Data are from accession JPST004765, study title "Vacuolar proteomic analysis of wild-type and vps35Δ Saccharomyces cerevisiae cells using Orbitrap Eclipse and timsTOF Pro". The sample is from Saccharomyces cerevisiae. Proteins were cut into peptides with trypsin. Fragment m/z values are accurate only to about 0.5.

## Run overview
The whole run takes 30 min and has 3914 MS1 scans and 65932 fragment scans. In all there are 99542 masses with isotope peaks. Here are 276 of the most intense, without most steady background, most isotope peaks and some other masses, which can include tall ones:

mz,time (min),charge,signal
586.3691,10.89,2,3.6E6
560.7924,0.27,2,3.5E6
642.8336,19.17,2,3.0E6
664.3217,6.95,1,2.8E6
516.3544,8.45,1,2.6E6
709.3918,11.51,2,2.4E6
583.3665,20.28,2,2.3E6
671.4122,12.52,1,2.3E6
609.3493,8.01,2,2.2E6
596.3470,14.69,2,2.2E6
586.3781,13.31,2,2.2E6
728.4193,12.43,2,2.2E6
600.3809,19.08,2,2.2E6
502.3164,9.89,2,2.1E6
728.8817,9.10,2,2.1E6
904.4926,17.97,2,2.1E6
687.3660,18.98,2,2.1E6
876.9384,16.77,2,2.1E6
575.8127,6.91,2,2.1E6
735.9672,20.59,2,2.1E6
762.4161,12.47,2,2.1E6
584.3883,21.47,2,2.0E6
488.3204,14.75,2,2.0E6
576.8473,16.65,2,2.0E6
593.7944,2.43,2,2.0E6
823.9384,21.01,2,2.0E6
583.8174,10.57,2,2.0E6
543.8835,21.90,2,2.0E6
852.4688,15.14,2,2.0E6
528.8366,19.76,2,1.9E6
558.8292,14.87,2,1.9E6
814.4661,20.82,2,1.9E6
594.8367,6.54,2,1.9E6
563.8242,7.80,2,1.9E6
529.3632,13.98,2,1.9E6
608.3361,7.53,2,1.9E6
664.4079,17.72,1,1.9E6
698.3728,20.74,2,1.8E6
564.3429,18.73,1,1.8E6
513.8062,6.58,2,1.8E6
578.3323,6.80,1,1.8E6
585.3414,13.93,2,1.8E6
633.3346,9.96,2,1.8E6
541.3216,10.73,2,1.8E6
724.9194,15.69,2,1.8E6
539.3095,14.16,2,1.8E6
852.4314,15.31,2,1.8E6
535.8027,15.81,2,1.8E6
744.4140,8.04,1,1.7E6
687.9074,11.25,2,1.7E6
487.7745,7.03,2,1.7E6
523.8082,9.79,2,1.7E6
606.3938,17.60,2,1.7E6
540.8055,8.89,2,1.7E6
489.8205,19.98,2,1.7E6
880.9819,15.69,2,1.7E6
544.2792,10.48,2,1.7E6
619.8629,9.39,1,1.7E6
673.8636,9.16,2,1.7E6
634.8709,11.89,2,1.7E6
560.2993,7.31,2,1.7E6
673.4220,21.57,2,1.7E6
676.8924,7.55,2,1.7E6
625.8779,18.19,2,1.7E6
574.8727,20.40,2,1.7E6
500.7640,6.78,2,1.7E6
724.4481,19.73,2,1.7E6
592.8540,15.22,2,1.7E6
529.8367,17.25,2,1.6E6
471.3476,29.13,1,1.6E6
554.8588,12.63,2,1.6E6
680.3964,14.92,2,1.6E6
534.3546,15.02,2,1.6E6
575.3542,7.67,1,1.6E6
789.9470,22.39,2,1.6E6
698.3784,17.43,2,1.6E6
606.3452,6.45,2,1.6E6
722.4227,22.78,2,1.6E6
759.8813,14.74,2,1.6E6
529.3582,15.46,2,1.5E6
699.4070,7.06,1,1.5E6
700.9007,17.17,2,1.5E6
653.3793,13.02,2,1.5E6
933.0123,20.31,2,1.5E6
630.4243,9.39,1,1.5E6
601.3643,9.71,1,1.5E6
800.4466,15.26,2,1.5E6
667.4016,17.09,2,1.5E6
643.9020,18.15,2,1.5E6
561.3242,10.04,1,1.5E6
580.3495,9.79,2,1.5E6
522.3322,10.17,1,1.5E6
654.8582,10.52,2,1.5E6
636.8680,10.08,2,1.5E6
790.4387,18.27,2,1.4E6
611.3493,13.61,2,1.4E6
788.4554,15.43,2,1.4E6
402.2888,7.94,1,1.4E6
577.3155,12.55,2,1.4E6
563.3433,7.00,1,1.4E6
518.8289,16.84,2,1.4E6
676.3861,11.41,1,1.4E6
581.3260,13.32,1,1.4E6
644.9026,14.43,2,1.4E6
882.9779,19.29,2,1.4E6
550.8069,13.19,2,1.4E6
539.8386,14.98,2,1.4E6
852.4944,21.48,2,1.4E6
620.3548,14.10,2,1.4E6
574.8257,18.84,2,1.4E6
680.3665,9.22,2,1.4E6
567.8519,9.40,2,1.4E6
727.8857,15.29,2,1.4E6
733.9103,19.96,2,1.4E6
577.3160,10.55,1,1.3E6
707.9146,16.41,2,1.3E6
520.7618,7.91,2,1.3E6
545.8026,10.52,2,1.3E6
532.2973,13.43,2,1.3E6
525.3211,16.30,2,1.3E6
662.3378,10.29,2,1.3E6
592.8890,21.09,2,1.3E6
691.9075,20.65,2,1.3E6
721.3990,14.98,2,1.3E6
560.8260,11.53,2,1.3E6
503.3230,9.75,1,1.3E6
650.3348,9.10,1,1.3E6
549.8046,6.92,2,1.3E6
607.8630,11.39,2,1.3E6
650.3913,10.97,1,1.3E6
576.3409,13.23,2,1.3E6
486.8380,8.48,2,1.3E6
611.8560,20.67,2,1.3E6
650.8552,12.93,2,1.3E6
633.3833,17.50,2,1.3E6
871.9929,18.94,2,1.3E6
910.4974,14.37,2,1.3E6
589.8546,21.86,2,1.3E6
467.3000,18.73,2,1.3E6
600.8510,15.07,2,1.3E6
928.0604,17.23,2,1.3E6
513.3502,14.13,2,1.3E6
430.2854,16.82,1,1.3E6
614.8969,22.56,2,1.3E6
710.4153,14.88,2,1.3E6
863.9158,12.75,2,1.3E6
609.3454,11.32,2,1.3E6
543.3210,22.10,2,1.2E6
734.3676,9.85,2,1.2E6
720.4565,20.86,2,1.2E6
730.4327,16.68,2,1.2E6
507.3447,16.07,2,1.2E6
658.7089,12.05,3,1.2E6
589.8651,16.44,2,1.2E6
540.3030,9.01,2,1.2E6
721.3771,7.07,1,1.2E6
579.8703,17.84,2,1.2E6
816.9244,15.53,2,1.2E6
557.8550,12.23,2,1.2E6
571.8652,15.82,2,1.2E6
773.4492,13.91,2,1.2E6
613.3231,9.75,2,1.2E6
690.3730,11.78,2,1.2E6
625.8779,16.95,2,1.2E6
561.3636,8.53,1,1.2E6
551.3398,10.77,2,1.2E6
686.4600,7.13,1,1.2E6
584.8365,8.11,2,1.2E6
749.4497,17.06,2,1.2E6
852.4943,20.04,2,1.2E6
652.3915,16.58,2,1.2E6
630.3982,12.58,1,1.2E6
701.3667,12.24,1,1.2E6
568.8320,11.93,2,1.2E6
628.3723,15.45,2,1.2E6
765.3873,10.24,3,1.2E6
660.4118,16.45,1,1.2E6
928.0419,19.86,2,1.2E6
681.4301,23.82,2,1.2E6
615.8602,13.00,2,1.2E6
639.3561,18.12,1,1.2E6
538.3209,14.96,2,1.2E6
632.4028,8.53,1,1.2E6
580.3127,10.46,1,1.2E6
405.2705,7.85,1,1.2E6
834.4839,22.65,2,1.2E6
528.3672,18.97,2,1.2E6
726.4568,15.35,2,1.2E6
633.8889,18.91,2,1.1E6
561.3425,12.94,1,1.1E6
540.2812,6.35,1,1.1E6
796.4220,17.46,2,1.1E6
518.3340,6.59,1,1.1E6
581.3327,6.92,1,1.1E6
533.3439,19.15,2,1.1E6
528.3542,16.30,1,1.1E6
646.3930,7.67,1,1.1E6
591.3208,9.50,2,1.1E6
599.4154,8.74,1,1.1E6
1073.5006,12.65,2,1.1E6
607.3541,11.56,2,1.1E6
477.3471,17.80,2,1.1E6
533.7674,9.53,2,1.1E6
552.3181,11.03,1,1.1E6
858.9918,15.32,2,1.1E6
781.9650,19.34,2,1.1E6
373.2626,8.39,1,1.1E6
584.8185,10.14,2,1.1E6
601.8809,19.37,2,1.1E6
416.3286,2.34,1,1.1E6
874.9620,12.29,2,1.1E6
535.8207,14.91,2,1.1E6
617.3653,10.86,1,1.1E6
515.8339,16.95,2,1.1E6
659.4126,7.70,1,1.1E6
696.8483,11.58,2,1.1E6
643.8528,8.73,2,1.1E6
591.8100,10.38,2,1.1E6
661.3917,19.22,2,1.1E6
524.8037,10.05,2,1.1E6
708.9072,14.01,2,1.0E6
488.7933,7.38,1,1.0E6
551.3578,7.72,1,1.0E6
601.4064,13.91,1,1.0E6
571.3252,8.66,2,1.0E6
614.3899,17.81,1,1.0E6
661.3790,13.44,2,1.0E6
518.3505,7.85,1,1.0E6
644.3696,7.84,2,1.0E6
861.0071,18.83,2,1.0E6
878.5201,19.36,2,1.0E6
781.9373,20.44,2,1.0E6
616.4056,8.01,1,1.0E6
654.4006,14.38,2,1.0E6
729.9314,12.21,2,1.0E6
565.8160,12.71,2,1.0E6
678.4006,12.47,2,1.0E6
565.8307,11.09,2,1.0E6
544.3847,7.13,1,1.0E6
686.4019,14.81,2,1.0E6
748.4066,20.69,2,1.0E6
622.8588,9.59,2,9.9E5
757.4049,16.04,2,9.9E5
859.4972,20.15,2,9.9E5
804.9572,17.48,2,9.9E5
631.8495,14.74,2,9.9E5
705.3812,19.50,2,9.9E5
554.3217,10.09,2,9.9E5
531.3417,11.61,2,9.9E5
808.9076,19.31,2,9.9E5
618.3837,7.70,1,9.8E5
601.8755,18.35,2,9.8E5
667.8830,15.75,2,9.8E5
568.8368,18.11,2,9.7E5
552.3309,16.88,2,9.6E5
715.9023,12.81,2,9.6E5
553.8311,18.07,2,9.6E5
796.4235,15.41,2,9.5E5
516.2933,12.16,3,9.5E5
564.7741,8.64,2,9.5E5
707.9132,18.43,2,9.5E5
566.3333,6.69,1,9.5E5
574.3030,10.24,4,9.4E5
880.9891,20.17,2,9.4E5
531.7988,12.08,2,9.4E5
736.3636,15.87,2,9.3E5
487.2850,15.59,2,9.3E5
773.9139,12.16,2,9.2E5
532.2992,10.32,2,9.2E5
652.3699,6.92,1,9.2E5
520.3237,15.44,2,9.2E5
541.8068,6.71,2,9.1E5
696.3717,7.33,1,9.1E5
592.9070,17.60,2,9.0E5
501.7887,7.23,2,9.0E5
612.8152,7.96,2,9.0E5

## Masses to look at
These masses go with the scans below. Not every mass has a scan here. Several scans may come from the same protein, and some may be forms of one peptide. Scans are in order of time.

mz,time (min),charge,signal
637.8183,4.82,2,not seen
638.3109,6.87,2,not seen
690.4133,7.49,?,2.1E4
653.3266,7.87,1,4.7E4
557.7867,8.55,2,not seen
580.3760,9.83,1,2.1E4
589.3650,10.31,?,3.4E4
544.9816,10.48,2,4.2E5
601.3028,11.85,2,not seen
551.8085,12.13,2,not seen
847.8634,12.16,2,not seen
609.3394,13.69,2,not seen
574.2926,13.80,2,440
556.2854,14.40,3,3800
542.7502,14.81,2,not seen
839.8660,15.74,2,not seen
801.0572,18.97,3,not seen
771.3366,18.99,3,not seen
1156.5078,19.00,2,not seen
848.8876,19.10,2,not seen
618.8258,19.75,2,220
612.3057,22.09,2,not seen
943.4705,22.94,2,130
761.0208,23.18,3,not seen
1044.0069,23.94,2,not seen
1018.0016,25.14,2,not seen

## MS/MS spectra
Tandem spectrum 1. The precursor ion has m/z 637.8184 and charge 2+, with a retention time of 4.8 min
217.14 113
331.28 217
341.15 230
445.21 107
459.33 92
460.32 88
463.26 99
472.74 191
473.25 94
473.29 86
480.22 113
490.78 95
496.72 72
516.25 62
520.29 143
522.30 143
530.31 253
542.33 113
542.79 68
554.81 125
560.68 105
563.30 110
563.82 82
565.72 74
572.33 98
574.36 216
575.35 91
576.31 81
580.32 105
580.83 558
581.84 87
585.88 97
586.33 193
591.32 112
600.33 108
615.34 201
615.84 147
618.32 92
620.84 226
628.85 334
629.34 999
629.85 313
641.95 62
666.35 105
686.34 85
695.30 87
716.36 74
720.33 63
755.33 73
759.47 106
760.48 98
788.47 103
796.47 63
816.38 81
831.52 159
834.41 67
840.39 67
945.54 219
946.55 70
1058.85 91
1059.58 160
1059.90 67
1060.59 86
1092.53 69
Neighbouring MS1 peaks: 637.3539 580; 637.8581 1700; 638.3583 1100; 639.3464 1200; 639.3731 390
Annotated peaks: y3 +IAK at 331.28, y4 +Q at 459.33, y5 +D at 574.36, y6 +K(+57.02) at 759.47, y8 +DA at 945.54, y9 +N at 1059.58, y9++ at 530.31, y10++ +T at 580.83, b4 at 445.21, b5 +A at 516.25, b7 +K(+57.02)D at 816.38, parent-H2O++ at 628.85, y5 isotope at 575.35, y8 isotope at 946.55
First choice: NTNDAK(+57.02)DQIAK, probability 75%

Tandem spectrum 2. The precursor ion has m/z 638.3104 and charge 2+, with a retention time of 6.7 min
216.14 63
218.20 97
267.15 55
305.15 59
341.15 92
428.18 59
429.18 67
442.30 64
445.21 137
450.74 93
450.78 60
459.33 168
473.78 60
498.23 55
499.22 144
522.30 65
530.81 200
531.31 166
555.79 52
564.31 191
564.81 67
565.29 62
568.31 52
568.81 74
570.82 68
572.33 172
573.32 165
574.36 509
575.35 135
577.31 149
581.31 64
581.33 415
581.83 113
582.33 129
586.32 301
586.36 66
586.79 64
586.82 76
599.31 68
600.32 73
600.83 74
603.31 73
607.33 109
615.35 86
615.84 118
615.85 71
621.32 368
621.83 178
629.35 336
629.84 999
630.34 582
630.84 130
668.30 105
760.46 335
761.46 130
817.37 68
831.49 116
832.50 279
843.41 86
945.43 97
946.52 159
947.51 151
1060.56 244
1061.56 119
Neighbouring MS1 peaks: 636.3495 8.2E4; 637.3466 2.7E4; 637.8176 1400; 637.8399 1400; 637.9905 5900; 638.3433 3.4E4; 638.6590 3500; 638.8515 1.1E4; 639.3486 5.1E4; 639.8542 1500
Annotated peaks: y2 +AK at 218.20, y4 +QI at 459.33, y5 +D at 574.36, y6 +K(+58.01) at 760.46, y7 +A at 831.49, y8 +D at 946.52, y8++ at 473.78, y9 +N at 1060.56, y9++ at 530.81, y10++ +T at 581.33, b2 +NT at 216.14, b4 +ND at 445.21, b7 +AK(+58.01)D at 817.37, b8 +Q at 945.43, y4-NH3 at 442.30, y10-H2O++ at 572.33, b4-NH3 at 428.18, b5-H2O at 498.23, b5-NH3 at 499.22, parent-H2O++ at 629.35, y5 isotope at 575.35, y6 isotope at 761.46, y9 isotope at 1061.56
First choice: NTNDAK(+58.01)DQIAK, probability 75%

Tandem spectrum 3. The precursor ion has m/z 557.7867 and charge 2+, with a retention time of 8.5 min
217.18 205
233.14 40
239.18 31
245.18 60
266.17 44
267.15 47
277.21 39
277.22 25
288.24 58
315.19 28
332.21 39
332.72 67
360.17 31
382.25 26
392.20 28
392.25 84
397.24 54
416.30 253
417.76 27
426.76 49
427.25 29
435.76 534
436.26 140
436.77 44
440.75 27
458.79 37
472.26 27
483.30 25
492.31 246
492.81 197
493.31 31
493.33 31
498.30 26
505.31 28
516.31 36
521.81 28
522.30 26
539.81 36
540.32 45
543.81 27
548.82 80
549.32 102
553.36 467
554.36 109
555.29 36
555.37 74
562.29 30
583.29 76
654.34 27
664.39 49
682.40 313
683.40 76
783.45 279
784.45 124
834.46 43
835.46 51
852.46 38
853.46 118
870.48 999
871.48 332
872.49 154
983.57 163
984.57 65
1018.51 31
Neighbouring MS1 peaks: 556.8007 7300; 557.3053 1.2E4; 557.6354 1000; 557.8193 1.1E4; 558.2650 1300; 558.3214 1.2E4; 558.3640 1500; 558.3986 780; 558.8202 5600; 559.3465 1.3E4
Annotated peaks: y2 +LR at 288.24, y3 +Q at 416.30, y4 +H at 553.36, y4++ at 277.21, y5 +E at 682.40, y6 +T at 783.45, y6++ at 392.25, y7 +S at 870.48, y7++ at 435.76, y8 +L at 983.57, y8++ at 492.31, b2 +ML at 245.18, b3 +S at 332.21, b5 +TE at 562.29, y5-H2O at 664.39, y7-H2O at 852.46, y7-NH3 at 853.46, a2 at 217.18, parent-H2O++ at 548.82, y4 isotope at 554.36, y5 isotope at 683.40, y6 isotope at 784.45, y7 isotope at 871.48, y8 isotope at 984.57
First choice: MLSTEHQLR, probability 99%

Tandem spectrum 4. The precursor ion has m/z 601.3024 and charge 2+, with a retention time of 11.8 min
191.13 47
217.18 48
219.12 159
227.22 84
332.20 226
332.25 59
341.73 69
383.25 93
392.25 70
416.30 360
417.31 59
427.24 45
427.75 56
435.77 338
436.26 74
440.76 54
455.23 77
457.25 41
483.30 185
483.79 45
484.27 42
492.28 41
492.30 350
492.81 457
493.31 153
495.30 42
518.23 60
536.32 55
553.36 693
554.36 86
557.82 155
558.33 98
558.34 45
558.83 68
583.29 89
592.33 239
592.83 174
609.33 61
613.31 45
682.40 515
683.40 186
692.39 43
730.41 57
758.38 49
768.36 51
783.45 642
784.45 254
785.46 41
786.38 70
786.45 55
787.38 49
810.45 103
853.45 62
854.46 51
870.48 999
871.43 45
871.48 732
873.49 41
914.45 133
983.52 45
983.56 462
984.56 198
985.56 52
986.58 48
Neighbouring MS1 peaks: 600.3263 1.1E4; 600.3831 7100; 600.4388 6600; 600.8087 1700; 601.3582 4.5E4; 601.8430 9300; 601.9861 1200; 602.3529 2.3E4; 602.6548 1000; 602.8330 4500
Compared with scan 3, this peptide measures about 87.03 Da heavier. Recurring here: that scan's y4, y5, y6, y6++, y7, y7++, y8 and y8++. Shifted by that mass: that scan's b2 to 332.20 (b3 here).
Annotated peaks: y3 +QLR at 416.30, y4 +H at 553.36, y5 +E at 682.40, y5++ at 341.73, y6 +T at 783.45, y6++ at 392.25, y7 +S at 870.48, y7++ at 435.77, y8 +L at 983.56, y8++ at 492.30, y9++ +M at 557.82, b2 +SM at 219.12, b3 +L at 332.20, b7 at 786.38, b8 +Q at 914.45, y4-NH3 at 536.32, y6-H2O++ at 383.25, y7-NH3 at 853.45, y8-H2O++ at 483.30, b7-H2O at 768.36, a2 at 191.13, a7 at 758.38, parent-H2O++ at 592.33, y3 isotope at 417.31, y4 isotope at 554.36, y5 isotope at 683.40, y6 isotope at 784.45, y7 isotope at 871.43, y8 isotope at 984.56
First choice: SMLSTEHQLR, probability 99%

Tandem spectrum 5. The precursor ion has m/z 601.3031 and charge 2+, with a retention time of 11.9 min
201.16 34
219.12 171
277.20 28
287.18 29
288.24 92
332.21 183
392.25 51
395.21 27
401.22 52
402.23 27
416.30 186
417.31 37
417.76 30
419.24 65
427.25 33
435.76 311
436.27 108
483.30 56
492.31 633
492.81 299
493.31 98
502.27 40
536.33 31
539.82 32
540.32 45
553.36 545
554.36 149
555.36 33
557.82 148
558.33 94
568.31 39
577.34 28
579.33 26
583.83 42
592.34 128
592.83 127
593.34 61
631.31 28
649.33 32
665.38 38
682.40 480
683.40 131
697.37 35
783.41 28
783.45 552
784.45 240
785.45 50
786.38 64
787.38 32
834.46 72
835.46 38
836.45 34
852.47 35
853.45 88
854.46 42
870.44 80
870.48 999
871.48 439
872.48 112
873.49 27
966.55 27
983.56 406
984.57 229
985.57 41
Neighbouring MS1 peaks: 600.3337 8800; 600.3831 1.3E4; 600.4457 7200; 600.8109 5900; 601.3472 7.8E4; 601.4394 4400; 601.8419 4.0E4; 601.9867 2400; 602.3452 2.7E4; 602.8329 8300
The same precursor as scan 4 and at about the same time. Recurring here: scan 4's y5, y6, y6++, y7, y7++, y8, y8++ and y9++.
Annotated peaks: y2 +LR at 288.24, y3 +Q at 416.30, y4 +H at 553.36, y5 +E at 682.40, y6 +T at 783.45, y6++ at 392.25, y7 +S at 870.48, y7++ at 435.76, y8 +L at 983.56, y8++ at 492.31, y9++ +M at 557.82, b2 +SM at 219.12, b3 +L at 332.21, b4 +S at 419.24, b6 +TE at 649.33, b7 +H at 786.38, y4-NH3 at 536.33, y5-NH3 at 665.38, y7-H2O at 852.47, y7-NH3 at 853.45, y8-NH3 at 966.55, b2-H2O at 201.16, b4-H2O at 401.22, b5-H2O at 502.27, b6-H2O at 631.31, parent-H2O++ at 592.34, y3 isotope at 417.31, y4 isotope at 554.36, y5 isotope at 683.40, y6 isotope at 784.45, b7 isotope at 787.38, y7-NH3 isotope at 854.46, y7 isotope at 871.48, y8 isotope at 984.57
First choice: SMLSTEHQLR, probability 99%

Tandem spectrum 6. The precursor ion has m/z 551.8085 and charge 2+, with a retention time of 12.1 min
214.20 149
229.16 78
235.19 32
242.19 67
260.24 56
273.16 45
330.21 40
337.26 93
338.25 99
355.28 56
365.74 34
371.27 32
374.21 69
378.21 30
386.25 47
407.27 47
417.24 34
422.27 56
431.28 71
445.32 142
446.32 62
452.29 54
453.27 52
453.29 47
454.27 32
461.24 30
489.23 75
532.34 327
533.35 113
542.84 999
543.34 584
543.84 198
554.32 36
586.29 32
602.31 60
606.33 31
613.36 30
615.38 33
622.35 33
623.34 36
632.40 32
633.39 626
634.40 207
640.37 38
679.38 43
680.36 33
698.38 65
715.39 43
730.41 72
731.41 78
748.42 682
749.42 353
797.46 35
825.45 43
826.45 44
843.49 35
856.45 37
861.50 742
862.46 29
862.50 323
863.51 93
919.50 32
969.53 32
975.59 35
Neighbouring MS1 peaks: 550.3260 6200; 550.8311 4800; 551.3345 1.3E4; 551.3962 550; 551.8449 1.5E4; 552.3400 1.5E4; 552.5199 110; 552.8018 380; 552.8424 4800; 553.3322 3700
Annotated peaks: y2 +IK at 260.24, y4 +GQ at 445.32, y5 +S at 532.34, y6 +T at 633.39, y7 +D at 748.42, y8 +L at 861.50, y8++ at 431.28, b3 +QIL at 355.28, b7 at 715.39, y3-NH3 at 371.27, y6-H2O at 615.38, y7-H2O at 730.41, y7-NH3 at 731.41, b3-H2O at 337.26, b3-NH3 at 338.25, b4-H2O at 452.29, b5-NH3 at 554.32, b6-H2O at 640.37, b7-NH3 at 698.38, b8-H2O at 825.45, b8-NH3 at 826.45, a2 at 214.20, parent-H2O++ at 542.84, y5 isotope at 533.35, y6 isotope at 634.40, y7 isotope at 749.42, y8 isotope at 862.46
First choice: QILDTSGQIK, probability 99%

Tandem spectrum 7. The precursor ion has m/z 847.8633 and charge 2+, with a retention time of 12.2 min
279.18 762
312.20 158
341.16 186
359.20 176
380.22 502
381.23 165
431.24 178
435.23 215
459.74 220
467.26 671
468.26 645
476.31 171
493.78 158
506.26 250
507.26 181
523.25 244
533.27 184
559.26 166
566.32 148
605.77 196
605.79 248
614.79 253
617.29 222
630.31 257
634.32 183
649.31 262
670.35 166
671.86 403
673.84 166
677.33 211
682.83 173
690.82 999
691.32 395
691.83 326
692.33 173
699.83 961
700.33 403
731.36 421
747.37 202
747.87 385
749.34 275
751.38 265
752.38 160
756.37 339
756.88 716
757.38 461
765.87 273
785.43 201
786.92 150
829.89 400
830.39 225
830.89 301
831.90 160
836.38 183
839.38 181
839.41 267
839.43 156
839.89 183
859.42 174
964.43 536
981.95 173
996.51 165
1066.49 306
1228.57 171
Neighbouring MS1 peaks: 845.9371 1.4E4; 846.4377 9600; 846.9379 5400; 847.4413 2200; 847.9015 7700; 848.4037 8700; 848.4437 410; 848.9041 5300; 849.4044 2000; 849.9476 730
Annotated peaks: y2 +IM(+15.99) at 279.18, y3 +T at 380.22, y4 +S at 467.26, y5 +Y at 630.31, y6 +T at 731.36, y7 +Q at 859.42, b3 +KDD at 359.20, b4 +F at 506.26, b5 +Q at 634.32, b6 +D at 749.34, b7 +S at 836.38, b8 +Q at 964.43, b9++ +T at 533.27, b10 +Y at 1228.57, b10++ at 614.79, b3-H2O at 341.16, b5-NH3 at 617.29, y3 isotope at 381.23
First choice: KDDFQDSQTYSTIM(+15.99), probability 99%

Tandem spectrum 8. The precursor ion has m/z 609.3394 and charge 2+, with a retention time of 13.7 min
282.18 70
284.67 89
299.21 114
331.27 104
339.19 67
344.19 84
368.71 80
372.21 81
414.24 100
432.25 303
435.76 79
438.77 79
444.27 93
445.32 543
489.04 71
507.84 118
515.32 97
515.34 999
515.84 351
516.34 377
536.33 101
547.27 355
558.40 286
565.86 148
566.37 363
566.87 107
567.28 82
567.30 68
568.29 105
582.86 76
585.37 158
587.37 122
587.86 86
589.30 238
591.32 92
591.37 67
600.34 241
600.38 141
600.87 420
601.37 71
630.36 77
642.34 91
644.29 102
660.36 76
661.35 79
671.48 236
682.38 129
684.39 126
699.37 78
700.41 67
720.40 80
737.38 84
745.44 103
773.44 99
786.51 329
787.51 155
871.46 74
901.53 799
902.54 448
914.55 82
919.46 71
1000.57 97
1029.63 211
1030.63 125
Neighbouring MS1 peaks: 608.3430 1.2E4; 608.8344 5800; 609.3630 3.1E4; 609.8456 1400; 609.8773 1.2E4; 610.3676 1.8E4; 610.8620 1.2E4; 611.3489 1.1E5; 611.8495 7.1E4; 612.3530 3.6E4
Annotated peaks: y3 +LAK at 331.27, y4 +N at 445.32, y5 +I at 558.40, y6 +L at 671.48, y7 +D at 786.51, y8 +D at 901.53, y9 +K at 1029.63, y9++ at 515.34, y10++ +T at 565.86, b4 at 432.25, b5 +D at 547.27, b6 +L at 660.36, b7 +I at 773.44, b8++ +N at 444.27, b9 +L at 1000.57, b10++ +A at 536.33, b3-H2O at 299.21, b4-H2O at 414.24, b6-H2O at 642.34, a7 at 745.44, parent-H2O++ at 600.34, y7 isotope at 787.51, y8 isotope at 902.54, y9 isotope at 1030.63
First choice: STKDDLINLAK, probability 99%

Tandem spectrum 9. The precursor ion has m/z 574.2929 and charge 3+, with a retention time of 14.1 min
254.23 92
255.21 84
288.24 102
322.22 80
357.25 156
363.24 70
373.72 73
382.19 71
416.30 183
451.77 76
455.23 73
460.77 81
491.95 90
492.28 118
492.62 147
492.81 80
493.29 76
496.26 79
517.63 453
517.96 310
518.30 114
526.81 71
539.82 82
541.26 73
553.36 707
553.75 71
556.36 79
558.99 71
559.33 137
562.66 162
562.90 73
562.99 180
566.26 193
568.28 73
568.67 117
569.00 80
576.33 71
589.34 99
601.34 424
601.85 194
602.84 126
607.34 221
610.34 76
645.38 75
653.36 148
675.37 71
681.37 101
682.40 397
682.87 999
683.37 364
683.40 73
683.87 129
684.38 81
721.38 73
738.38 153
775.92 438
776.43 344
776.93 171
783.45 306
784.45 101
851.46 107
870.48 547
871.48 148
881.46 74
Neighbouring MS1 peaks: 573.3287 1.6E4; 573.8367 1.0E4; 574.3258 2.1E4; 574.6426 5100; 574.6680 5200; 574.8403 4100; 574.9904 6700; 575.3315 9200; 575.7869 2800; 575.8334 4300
Compared with scan 5, this peptide measures about 519.27 Da heavier. Shared peaks include scan 5's y2, y3, y4, y5, y6, y7 and y8++. Shifted by that mass: scan 5's b2 to 738.38 (b6 here), b3 to 851.46 (b7 here).
Annotated peaks: y2 +LR at 288.24, y3 +Q at 416.30, y4 +H at 553.36, y5 +E at 682.40, y6 +T at 783.45, y7 +S at 870.48, y8++ +L at 492.62, y10++ +SM at 601.34, y11++ +Y at 682.87, y12++ +K(+58.01) at 775.92, y12+++ at 517.63, b3 +GIK(+58.01) at 357.25, b5 +YS at 607.34, b6 +M at 738.38, b7 +L at 851.46, b11++ at 653.36, b5-H2O at 589.34, b6-NH3 at 721.38, b8-H2O++ at 460.77, parent-H2O+++ at 568.67, y6 isotope at 784.45, y7 isotope at 871.48
First choice: GIK(+58.01)YSMLSTEHQLR, probability 75%

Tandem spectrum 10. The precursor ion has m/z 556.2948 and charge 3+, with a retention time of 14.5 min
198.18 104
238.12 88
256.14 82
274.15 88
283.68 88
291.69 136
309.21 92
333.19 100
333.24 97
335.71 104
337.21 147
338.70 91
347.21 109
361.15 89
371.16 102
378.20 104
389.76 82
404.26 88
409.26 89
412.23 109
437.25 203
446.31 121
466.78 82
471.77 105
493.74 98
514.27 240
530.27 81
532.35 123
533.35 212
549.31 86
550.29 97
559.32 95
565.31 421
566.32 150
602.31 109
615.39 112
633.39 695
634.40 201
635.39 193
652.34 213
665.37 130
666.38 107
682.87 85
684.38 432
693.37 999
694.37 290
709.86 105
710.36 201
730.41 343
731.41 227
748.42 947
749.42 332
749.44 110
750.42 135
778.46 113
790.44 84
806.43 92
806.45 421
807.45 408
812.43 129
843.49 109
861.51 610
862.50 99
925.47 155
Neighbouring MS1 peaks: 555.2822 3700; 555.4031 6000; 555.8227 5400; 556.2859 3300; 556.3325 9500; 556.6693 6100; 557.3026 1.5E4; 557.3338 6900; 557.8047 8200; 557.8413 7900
Against scan 6, the neutral mass is about 564.26 Da heavier. Recurring here: that scan's y5, y6, y7 and y8.
Annotated peaks: y5 at 532.35, y6 +T at 633.39, y7 +D at 748.42, y8 +L at 861.51, y12++ at 684.38, b4 at 437.25, b5 +Q at 565.31, b6 +Q at 693.37, b6++ at 347.21, b7 +I at 806.45, y6-H2O at 615.39, a4 at 409.26, a6 at 665.37, b5 isotope at 566.32, y6 isotope at 634.40, b6 isotope at 694.37, y7 isotope at 749.42, y8 isotope at 862.50
First choice: DLAHQQILDTSGQIK, probability 99%

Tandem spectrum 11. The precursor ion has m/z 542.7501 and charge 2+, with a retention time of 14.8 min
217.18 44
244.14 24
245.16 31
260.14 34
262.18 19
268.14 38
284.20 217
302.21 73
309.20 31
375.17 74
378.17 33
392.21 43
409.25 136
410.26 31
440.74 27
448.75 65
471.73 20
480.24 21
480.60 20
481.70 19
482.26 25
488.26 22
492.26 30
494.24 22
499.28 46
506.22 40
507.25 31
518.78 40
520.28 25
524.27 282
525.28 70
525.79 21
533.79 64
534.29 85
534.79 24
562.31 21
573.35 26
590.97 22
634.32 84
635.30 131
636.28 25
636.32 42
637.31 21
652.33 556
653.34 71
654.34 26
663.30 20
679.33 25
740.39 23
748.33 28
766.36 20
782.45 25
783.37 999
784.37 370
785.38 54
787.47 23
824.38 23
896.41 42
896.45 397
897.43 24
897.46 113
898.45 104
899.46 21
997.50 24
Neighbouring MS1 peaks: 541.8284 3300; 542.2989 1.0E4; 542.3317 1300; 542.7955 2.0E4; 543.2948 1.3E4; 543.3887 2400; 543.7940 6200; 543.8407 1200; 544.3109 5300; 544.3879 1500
Annotated peaks: y2 +DK at 262.18, y3 +F at 409.25, y4 +D at 524.27, y5 +Q at 652.33, y6 +M at 783.37, y7 +I at 896.45, y7++ at 448.75, y8 +T at 997.50, y8++ at 499.28, b3 +STI at 302.21, y2-H2O at 244.14, y2-NH3 at 245.16, y4-H2O at 506.22, y5-H2O at 634.32, y5-NH3 at 635.30, y6-NH3 at 766.36, b3-H2O at 284.20, y3 isotope at 410.26, y4 isotope at 525.28, y5-NH3 isotope at 636.28, y5 isotope at 653.34, y6 isotope at 784.37, y7 isotope at 897.43
First choice: STIMQDFDK, probability 99%

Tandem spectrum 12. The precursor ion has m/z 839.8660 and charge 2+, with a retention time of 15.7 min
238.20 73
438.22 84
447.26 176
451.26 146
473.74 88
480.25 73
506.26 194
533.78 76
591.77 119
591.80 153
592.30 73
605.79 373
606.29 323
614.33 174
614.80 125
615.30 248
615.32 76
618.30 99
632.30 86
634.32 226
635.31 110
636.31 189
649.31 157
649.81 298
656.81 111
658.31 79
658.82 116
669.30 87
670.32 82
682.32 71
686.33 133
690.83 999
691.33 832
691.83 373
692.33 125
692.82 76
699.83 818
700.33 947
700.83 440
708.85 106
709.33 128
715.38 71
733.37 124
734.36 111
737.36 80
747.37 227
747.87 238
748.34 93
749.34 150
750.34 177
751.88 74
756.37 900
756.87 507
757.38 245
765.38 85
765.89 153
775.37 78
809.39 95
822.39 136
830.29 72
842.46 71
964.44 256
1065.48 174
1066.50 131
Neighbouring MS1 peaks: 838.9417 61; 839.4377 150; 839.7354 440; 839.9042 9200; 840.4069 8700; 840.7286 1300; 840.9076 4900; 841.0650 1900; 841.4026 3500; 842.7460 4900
Against scan 7, the neutral mass is about 15.99 Da lighter. Recurring here: that scan's b4, b5, b6 and b8. Shifted by that mass: that scan's y4 to 451.26, y5 to 614.33, y6 to 715.38.
Annotated peaks: y4 at 451.26, y5 +Y at 614.33, y6 +T at 715.38, b4 at 506.26, b5 +Q at 634.32, b6 +D at 749.34, b8 +SQ at 964.44, b9 +T at 1065.48, b11++ +YS at 658.31, a5 at 606.29, b5 isotope at 635.31, b9 isotope at 1066.50
First choice: KDDFQDSQTYSTIM, probability 99%

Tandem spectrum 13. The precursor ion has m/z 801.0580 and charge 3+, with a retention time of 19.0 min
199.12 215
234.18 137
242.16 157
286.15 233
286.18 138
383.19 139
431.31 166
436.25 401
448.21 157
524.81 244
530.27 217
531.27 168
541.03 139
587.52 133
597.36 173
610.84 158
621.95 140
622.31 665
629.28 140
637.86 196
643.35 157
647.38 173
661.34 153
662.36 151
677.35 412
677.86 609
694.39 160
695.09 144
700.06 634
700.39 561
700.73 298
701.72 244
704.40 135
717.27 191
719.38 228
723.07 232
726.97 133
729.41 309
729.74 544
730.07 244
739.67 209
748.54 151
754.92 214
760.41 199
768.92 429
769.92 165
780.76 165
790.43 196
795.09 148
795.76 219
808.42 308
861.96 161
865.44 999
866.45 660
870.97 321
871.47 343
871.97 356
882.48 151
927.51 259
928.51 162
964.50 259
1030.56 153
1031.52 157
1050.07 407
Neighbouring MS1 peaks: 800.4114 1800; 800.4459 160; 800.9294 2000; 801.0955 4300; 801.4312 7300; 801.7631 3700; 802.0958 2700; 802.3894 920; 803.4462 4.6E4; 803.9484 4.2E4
Annotated peaks: y2 +SK at 234.18, y4 +DS at 436.25, y5 +W at 622.31, y7 +SV at 808.42, y8 +G at 865.44, y9 +V at 964.50, y12++ +PEY at 677.35, y15++ +TK(+57.02)T at 870.97, y16++ +L at 927.51, y18+++ +PF at 700.06, y19+++ +S at 729.41, b6 at 661.34, b9++ +TK(+57.02)T at 524.81, b11++ +PE at 637.86, b13++ +YV at 768.92, y6-NH3 at 704.40, y7-H2O at 790.43, b2-H2O at 199.12, b3-H2O at 286.15, b4-H2O at 383.19, b5-H2O at 530.27, b6-H2O at 643.35, b9-H2O at 1030.56, b9-NH3 at 1031.52, parent-H2O+++ at 795.09, y8 isotope at 866.45
First choice: ESSPFLTK(+57.02)TPEYVGSVWDSSK, probability 70%

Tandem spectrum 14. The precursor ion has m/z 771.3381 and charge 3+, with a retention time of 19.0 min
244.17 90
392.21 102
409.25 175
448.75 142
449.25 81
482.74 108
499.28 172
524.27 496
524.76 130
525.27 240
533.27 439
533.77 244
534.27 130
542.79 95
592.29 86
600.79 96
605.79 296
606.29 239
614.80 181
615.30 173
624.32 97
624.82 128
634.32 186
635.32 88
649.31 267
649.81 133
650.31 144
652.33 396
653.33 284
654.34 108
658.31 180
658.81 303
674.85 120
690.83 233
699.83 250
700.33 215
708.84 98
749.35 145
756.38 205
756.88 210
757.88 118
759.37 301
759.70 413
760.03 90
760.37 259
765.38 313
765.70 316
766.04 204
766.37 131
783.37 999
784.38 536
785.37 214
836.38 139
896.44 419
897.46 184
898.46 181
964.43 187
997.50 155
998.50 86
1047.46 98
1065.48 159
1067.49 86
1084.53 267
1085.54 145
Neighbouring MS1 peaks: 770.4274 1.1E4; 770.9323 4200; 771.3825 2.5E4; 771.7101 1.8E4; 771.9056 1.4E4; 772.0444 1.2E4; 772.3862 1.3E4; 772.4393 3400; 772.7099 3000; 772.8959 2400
Relative to scan 12, the neutral mass is about 633.28 Da heavier. Shared peaks include scan 12's b5, b6, b8, b9 and b11++. Shifted by that mass: that scan's y4 to 1084.53 (y9 here).
Annotated peaks: y3 +FDK at 409.25, y4 +D at 524.27, y5 +Q at 652.33, y6 +M at 783.37, y7 +I at 896.44, y7++ at 448.75, y8 +T at 997.50, y8++ at 499.28, y9 +S at 1084.53, y9++ at 542.79, y10++ +Y at 624.32, y11++ +T at 674.85, b2 +KD at 244.17, b5 +DFQ at 634.32, b6 +D at 749.35, b7 +S at 836.38, b8 +Q at 964.43, b8++ at 482.74, b9 +T at 1065.48, b9++ at 533.27, b10++ +Y at 614.80, b11++ +S at 658.31, b12++ +T at 708.84, y9-NH3 at 1067.49, b9-H2O at 1047.46, b10-H2O++ at 605.79, b11-H2O++ at 649.31, b12-H2O++ at 699.83, b13-H2O++ at 756.38, y3-NH3 or y6++ at 392.21, y6 isotope at 784.38, y7 isotope at 897.46, y8 isotope at 998.50, y9 isotope at 1085.54
First choice: KDDFQDSQTYSTIMQDFDK, probability 99%

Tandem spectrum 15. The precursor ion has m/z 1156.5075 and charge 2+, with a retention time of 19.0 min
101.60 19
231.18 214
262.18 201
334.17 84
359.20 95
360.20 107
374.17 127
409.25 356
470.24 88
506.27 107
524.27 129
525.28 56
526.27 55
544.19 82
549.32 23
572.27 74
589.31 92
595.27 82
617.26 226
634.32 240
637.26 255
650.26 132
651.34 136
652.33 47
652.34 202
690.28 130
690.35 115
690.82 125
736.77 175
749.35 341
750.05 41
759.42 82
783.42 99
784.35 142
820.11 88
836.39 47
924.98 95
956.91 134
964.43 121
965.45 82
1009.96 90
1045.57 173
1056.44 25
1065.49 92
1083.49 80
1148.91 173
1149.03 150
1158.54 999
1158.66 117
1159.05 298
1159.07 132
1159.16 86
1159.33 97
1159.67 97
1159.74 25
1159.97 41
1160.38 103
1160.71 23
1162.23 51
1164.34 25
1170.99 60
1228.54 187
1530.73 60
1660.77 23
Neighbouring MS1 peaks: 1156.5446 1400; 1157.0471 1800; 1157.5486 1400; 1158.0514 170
The same neutral mass as scan 14, in a different charge state and at about the same time. Recurring here: scan 14's b6, b7, b8, b9, y3, y4, y5 and y6.
Annotated peaks: y2 +DK at 262.18, y3 +F at 409.25, y4 +D at 524.27, y5 +Q at 652.34, y6 +M at 783.42, b3 +KDD at 359.20, b4 +F at 506.27, b5 +Q at 634.32, b6 +D at 749.35, b7 +S at 836.39, b8 +Q at 964.43, b9 +T at 1065.49, b10 +Y at 1228.54, b5-NH3 at 617.26, y4 isotope at 525.28, b8 isotope at 965.45
First choice: KDDFQDSQTYSTIMQDFDK, probability 99%

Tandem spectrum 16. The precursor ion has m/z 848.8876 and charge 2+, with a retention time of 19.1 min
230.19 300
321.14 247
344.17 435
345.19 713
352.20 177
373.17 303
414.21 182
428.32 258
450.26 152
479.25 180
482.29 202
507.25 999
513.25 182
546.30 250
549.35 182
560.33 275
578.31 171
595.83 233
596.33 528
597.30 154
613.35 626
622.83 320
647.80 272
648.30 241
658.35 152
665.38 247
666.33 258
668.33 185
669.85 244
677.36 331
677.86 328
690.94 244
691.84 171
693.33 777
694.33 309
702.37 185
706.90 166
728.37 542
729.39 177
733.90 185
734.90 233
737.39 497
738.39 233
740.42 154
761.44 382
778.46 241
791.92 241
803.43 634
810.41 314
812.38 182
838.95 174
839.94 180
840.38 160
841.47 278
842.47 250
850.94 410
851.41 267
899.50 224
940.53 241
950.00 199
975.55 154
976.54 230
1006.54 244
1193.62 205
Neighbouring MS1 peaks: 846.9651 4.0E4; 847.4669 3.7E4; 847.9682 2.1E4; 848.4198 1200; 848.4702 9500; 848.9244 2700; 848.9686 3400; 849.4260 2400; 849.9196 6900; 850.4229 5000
Annotated peaks: y3 +M(+15.99)KR at 450.26, y4 +Y at 613.35, y5 +D at 728.37, y6 +L at 841.47, y8++ +WY at 595.83, y9++ +Y at 677.36, y10++ +I at 733.90, b3 +DDI at 344.17, b4 +Y at 507.25, b5 +W at 693.33, a4 at 479.25, a5 at 665.38, parent-H2O++ at 839.94, b5 isotope at 694.33, y5 isotope at 729.39
First choice: DDIYWYLDYM(+15.99)KR, probability 99%

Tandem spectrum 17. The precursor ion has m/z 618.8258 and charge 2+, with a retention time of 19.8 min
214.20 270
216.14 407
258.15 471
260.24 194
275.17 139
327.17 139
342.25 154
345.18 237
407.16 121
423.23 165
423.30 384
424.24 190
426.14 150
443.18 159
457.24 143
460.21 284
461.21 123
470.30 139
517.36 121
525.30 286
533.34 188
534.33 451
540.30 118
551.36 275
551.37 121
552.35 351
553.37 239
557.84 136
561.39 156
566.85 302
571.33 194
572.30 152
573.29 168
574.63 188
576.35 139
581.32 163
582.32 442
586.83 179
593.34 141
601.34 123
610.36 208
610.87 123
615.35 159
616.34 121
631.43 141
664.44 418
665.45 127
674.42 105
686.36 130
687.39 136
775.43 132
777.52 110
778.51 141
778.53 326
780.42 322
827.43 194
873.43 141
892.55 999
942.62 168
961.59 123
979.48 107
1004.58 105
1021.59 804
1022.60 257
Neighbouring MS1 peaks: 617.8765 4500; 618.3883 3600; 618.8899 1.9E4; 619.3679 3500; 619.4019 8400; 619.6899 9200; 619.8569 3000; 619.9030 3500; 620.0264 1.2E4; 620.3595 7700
Annotated peaks: y2 +LK at 260.24, y3 +Y at 423.30, y4 +Q at 551.36, y5 +L at 664.44, y6 +L at 777.52, y7 +D at 892.55, y8 +E at 1021.59, b2 +SQ at 216.14, b3 +E at 345.18, b4 +D at 460.21, b5 +L at 573.29, b6 +L at 686.36, y4-H2O at 533.34, y4-NH3 at 534.33, y8-NH3 at 1004.58, b3-H2O at 327.17, b4-NH3 at 443.18, y5 isotope at 665.45, y8 isotope at 1022.60
First choice: SQEDLLQYLK, probability 99%

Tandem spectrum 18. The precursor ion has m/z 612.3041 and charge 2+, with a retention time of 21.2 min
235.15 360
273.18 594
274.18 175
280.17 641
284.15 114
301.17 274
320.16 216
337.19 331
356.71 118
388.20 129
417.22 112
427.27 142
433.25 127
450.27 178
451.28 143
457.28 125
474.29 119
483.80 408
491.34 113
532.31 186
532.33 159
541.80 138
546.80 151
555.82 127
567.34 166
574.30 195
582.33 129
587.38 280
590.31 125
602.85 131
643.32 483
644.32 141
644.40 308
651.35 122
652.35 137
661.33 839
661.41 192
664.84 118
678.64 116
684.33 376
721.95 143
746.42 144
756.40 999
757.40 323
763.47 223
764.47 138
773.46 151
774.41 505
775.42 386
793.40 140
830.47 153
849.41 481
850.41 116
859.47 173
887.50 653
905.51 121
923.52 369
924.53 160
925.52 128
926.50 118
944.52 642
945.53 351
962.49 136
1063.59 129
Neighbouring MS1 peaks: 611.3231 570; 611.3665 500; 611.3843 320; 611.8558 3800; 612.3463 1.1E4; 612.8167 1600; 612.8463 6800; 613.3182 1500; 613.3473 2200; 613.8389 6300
Annotated peaks: y2 +FN at 280.17, y3 +G at 337.19, y4 +L at 450.27, y8 at 923.52, b2 +NW at 301.17, b3 +S at 388.20, b4 +K(+58.01) at 574.30, b5 +S at 661.33, b6 +I at 774.41, b7 +L at 887.50, b8 +G at 944.52, y3-NH3 at 320.16, y4-NH3 at 433.25, y8-H2O at 905.51, b2-NH3 at 284.15, b5-H2O at 643.32, b6-H2O at 756.40, a2 at 273.18, a6 at 746.42, a7 at 859.47, a9 at 1063.59, b6-H2O isotope at 757.40, y8 isotope at 924.53, b8 isotope at 945.53
First choice: NWSK(+58.01)SILGFN, probability 75%

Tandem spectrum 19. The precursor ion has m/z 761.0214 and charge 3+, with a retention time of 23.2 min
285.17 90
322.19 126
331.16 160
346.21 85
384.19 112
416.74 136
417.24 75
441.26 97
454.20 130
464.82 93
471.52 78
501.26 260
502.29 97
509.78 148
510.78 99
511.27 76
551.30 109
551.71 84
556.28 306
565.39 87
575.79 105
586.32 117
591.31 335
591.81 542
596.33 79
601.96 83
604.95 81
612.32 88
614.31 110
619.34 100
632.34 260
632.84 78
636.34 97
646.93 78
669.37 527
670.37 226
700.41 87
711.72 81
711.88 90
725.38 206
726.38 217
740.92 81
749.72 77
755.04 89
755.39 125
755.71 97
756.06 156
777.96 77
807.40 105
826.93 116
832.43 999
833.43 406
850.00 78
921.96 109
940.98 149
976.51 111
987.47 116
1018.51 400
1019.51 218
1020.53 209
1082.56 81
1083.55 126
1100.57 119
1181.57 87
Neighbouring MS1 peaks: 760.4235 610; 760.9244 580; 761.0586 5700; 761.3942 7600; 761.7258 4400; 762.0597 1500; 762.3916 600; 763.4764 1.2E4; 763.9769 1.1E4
Annotated peaks: y3 +YMK at 441.26, y4 +D at 556.28, y5 +L at 669.37, y6 +Y at 832.43, y6++ at 416.74, y7 +W at 1018.51, y7++ at 509.78, y8 +Y at 1181.57, y8++ at 591.31, y12++ at 826.93, b3 +ENS at 331.16, b9 at 987.47, b10 +I at 1100.57, b11++ +Y at 632.34, b12++ +W at 725.38, b4-H2O at 384.19, b6-NH3 at 612.32, b10-H2O at 1082.56, parent-H2O+++ at 755.39, y5 isotope at 670.37, y6 isotope at 833.43
First choice: ENSANLKDDIYWYLDYMK, probability 99%

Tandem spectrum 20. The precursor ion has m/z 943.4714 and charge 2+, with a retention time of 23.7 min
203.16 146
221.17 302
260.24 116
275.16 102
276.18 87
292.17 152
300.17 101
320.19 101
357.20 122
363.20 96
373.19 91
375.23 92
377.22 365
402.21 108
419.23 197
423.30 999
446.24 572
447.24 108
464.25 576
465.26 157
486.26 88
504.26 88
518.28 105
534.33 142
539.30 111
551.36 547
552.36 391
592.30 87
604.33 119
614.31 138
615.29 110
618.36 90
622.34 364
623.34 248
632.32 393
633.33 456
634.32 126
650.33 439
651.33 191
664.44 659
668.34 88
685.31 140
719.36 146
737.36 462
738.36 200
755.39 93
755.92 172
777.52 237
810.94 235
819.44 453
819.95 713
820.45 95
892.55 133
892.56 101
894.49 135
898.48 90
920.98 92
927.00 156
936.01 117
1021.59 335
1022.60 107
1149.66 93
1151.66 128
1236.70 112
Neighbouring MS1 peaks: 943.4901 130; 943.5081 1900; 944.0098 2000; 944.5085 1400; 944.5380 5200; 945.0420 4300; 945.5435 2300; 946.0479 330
Against scan 17, the neutral mass is about 649.29 Da heavier. The peaks in common include that scan's y2, y3, y4, y5, y6, y7 and y8.
Annotated peaks: y2 +LK at 260.24, y3 +Y at 423.30, y4 +Q at 551.36, y5 +L at 664.44, y6 +L at 777.52, y7 +D at 892.55, y8 +E at 1021.59, y9 +Q at 1149.66, y10 +S at 1236.70, y12++ +SW at 755.39, y13++ +Q at 819.44, b3 +TFQ at 377.22, b4 +S at 464.25, b5 +W at 650.33, b6 +S at 737.36, y4-NH3 at 534.33, b4-H2O at 446.24, b5-H2O at 632.32, b5-NH3 at 633.33, b6-H2O at 719.36, a2 at 221.17, a5 at 622.34, b4 isotope at 465.26, b5-NH3 isotope at 634.32, b5 isotope at 651.33, b6 isotope at 738.36, y8 isotope at 1022.60
First choice: TFQSWSQEDLLQYLK, probability 99%

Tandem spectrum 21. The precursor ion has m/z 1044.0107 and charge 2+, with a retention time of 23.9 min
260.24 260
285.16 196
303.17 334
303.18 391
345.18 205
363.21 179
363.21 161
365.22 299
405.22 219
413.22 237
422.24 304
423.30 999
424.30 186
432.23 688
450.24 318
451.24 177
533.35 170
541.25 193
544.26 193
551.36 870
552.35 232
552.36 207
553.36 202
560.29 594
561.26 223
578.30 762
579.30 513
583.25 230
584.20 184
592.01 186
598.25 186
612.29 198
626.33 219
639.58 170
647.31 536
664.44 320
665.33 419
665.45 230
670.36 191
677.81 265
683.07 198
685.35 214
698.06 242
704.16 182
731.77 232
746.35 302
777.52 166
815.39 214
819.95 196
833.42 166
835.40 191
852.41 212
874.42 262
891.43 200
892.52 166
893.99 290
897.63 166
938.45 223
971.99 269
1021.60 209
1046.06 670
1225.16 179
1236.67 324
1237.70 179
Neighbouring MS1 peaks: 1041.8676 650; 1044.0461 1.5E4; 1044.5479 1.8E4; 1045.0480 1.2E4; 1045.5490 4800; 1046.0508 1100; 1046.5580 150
Compared with scan 20, the neutral mass is about 201.08 Da heavier. Shared peaks include that scan's y2, y3, y4, y5, y6, y7, y8 and y10. Moved by the same mass: scan 20's b3 to 578.30 (b5 here), b4 to 665.33 (b6 here), b6 to 938.45 (b8 here).
Annotated peaks: y2 +LK at 260.24, y3 +Y at 423.30, y4 +Q at 551.36, y5 +L at 664.44, y6 +L at 777.52, y7 +D at 892.52, y8 +E at 1021.60, y10 +SQ at 1236.67, b3 +SNT at 303.18, b4 +F at 450.24, b5 +Q at 578.30, b6 +S at 665.33, b8 +WS at 938.45, y3-H2O at 405.22, y4-H2O at 533.35, b3-H2O at 285.16, b4-H2O at 432.23, b5-H2O at 560.29, b6-H2O at 647.31, b7-H2O at 833.42, a4 at 422.24, y3 isotope at 424.30, y4 isotope at 552.35, y10 isotope at 1237.70
First choice: SNTFQSWSQEDLLQYLK, probability 99%

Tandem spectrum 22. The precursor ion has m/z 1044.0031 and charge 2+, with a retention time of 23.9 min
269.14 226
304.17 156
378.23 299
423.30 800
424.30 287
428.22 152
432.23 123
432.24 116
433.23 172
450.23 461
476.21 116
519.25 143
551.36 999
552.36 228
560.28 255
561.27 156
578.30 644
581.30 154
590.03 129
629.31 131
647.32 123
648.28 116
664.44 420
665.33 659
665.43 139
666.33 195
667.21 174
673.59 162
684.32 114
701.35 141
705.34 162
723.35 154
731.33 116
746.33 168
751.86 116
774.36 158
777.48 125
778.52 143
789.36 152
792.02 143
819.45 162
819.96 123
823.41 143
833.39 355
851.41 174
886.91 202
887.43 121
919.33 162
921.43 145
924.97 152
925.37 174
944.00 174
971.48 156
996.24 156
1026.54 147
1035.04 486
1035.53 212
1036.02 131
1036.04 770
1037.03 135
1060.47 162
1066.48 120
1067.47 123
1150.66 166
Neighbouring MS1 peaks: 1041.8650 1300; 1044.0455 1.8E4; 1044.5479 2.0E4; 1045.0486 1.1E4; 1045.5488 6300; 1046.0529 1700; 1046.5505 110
Same precursor as scan 21 and at about the same time. Recurring here: that scan's b4, b5, b6, y3, y4, y5 and y6.
Annotated peaks: y3 +YLK at 423.30, y4 +Q at 551.36, y5 +L at 664.44, y6 +L at 777.48, y13++ at 819.45, b4 at 450.23, b5 +Q at 578.30, b6 +S at 665.33, b7 +W at 851.41, b9 +SQ at 1066.48, b4-H2O at 432.23, b4-NH3 at 433.23, b5-H2O at 560.28, b6-H2O at 647.32, b7-H2O at 833.39, b8-NH3 at 921.43, a7 at 823.41, parent-H2O++ at 1035.04, y3 isotope at 424.30, y4 isotope at 552.36
First choice: SNTFQSWSQEDLLQYLK, probability 99%

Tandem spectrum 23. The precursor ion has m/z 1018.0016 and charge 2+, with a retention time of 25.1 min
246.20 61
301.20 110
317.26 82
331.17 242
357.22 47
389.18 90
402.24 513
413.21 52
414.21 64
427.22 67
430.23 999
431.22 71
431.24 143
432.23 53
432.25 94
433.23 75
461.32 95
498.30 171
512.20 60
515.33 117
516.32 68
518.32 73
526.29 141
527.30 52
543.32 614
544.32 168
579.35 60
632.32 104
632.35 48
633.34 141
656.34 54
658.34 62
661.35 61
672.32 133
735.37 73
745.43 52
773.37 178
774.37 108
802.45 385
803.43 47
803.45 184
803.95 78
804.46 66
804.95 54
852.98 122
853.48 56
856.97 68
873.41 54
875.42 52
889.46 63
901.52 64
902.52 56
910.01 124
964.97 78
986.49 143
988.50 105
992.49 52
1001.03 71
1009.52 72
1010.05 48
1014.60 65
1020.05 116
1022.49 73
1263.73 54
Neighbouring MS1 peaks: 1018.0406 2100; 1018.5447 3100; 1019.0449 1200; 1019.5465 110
Annotated peaks: nothing assigned
First choice: none found

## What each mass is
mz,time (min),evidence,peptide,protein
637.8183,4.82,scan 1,NTNDAK(+57.02)DQIAK (uncertain),"MSC1, if the peptide is right"
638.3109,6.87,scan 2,NTNDAK(+58.01)DQIAK (uncertain),"MSC1, if the peptide is right"
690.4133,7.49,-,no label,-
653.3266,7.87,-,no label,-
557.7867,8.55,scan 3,MLSTEHQLR,MSC1
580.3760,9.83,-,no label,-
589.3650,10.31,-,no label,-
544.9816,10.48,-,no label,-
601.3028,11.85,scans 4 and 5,SMLSTEHQLR,MSC1
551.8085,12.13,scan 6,QILDTSGQIK,MSC1
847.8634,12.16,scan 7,KDDFQDSQTYSTIM(+15.99),MSC1
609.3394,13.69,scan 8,STKDDLINLAK,MSC1
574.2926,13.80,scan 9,GIK(+58.01)YSMLSTEHQLR (uncertain),"MSC1, if the peptide is right"
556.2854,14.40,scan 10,DLAHQQILDTSGQIK,MSC1
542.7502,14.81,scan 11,STIMQDFDK,MSC1
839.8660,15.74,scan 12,KDDFQDSQTYSTIM,MSC1
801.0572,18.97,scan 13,ESSPFLTK(+57.02)TPEYVGSVWDSSK (uncertain),"MSC1, if the peptide is right"
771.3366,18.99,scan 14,KDDFQDSQTYSTIMQDFDK,MSC1
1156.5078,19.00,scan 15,KDDFQDSQTYSTIMQDFDK,MSC1
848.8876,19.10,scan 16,DDIYWYLDYM(+15.99)KR,MSC1
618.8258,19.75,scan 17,SQEDLLQYLK,MSC1
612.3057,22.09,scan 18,NWSK(+58.01)SILGFN (uncertain),"MSC1, if the peptide is right"
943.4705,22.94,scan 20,TFQSWSQEDLLQYLK,MSC1
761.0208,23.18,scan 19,ENSANLKDDIYWYLDYMK,MSC1
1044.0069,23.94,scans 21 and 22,SNTFQSWSQEDLLQYLK,MSC1
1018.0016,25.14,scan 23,no label,-

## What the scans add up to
- Scans 3, 4, 5, 6, 7, 8, 10, 11, 12, 14, 15, 16, 17, 19, 20, 21 and 22: 13 peptides of Meiotic sister chromatid recombination protein 1 (MSC1, Q03104). These scans cover residues 221-235, 275-293, 360-369, 409-427, 444-460 and 470-480 of its 513 residues. Scans 1, 2, 9, 13 and 18 may belong here too.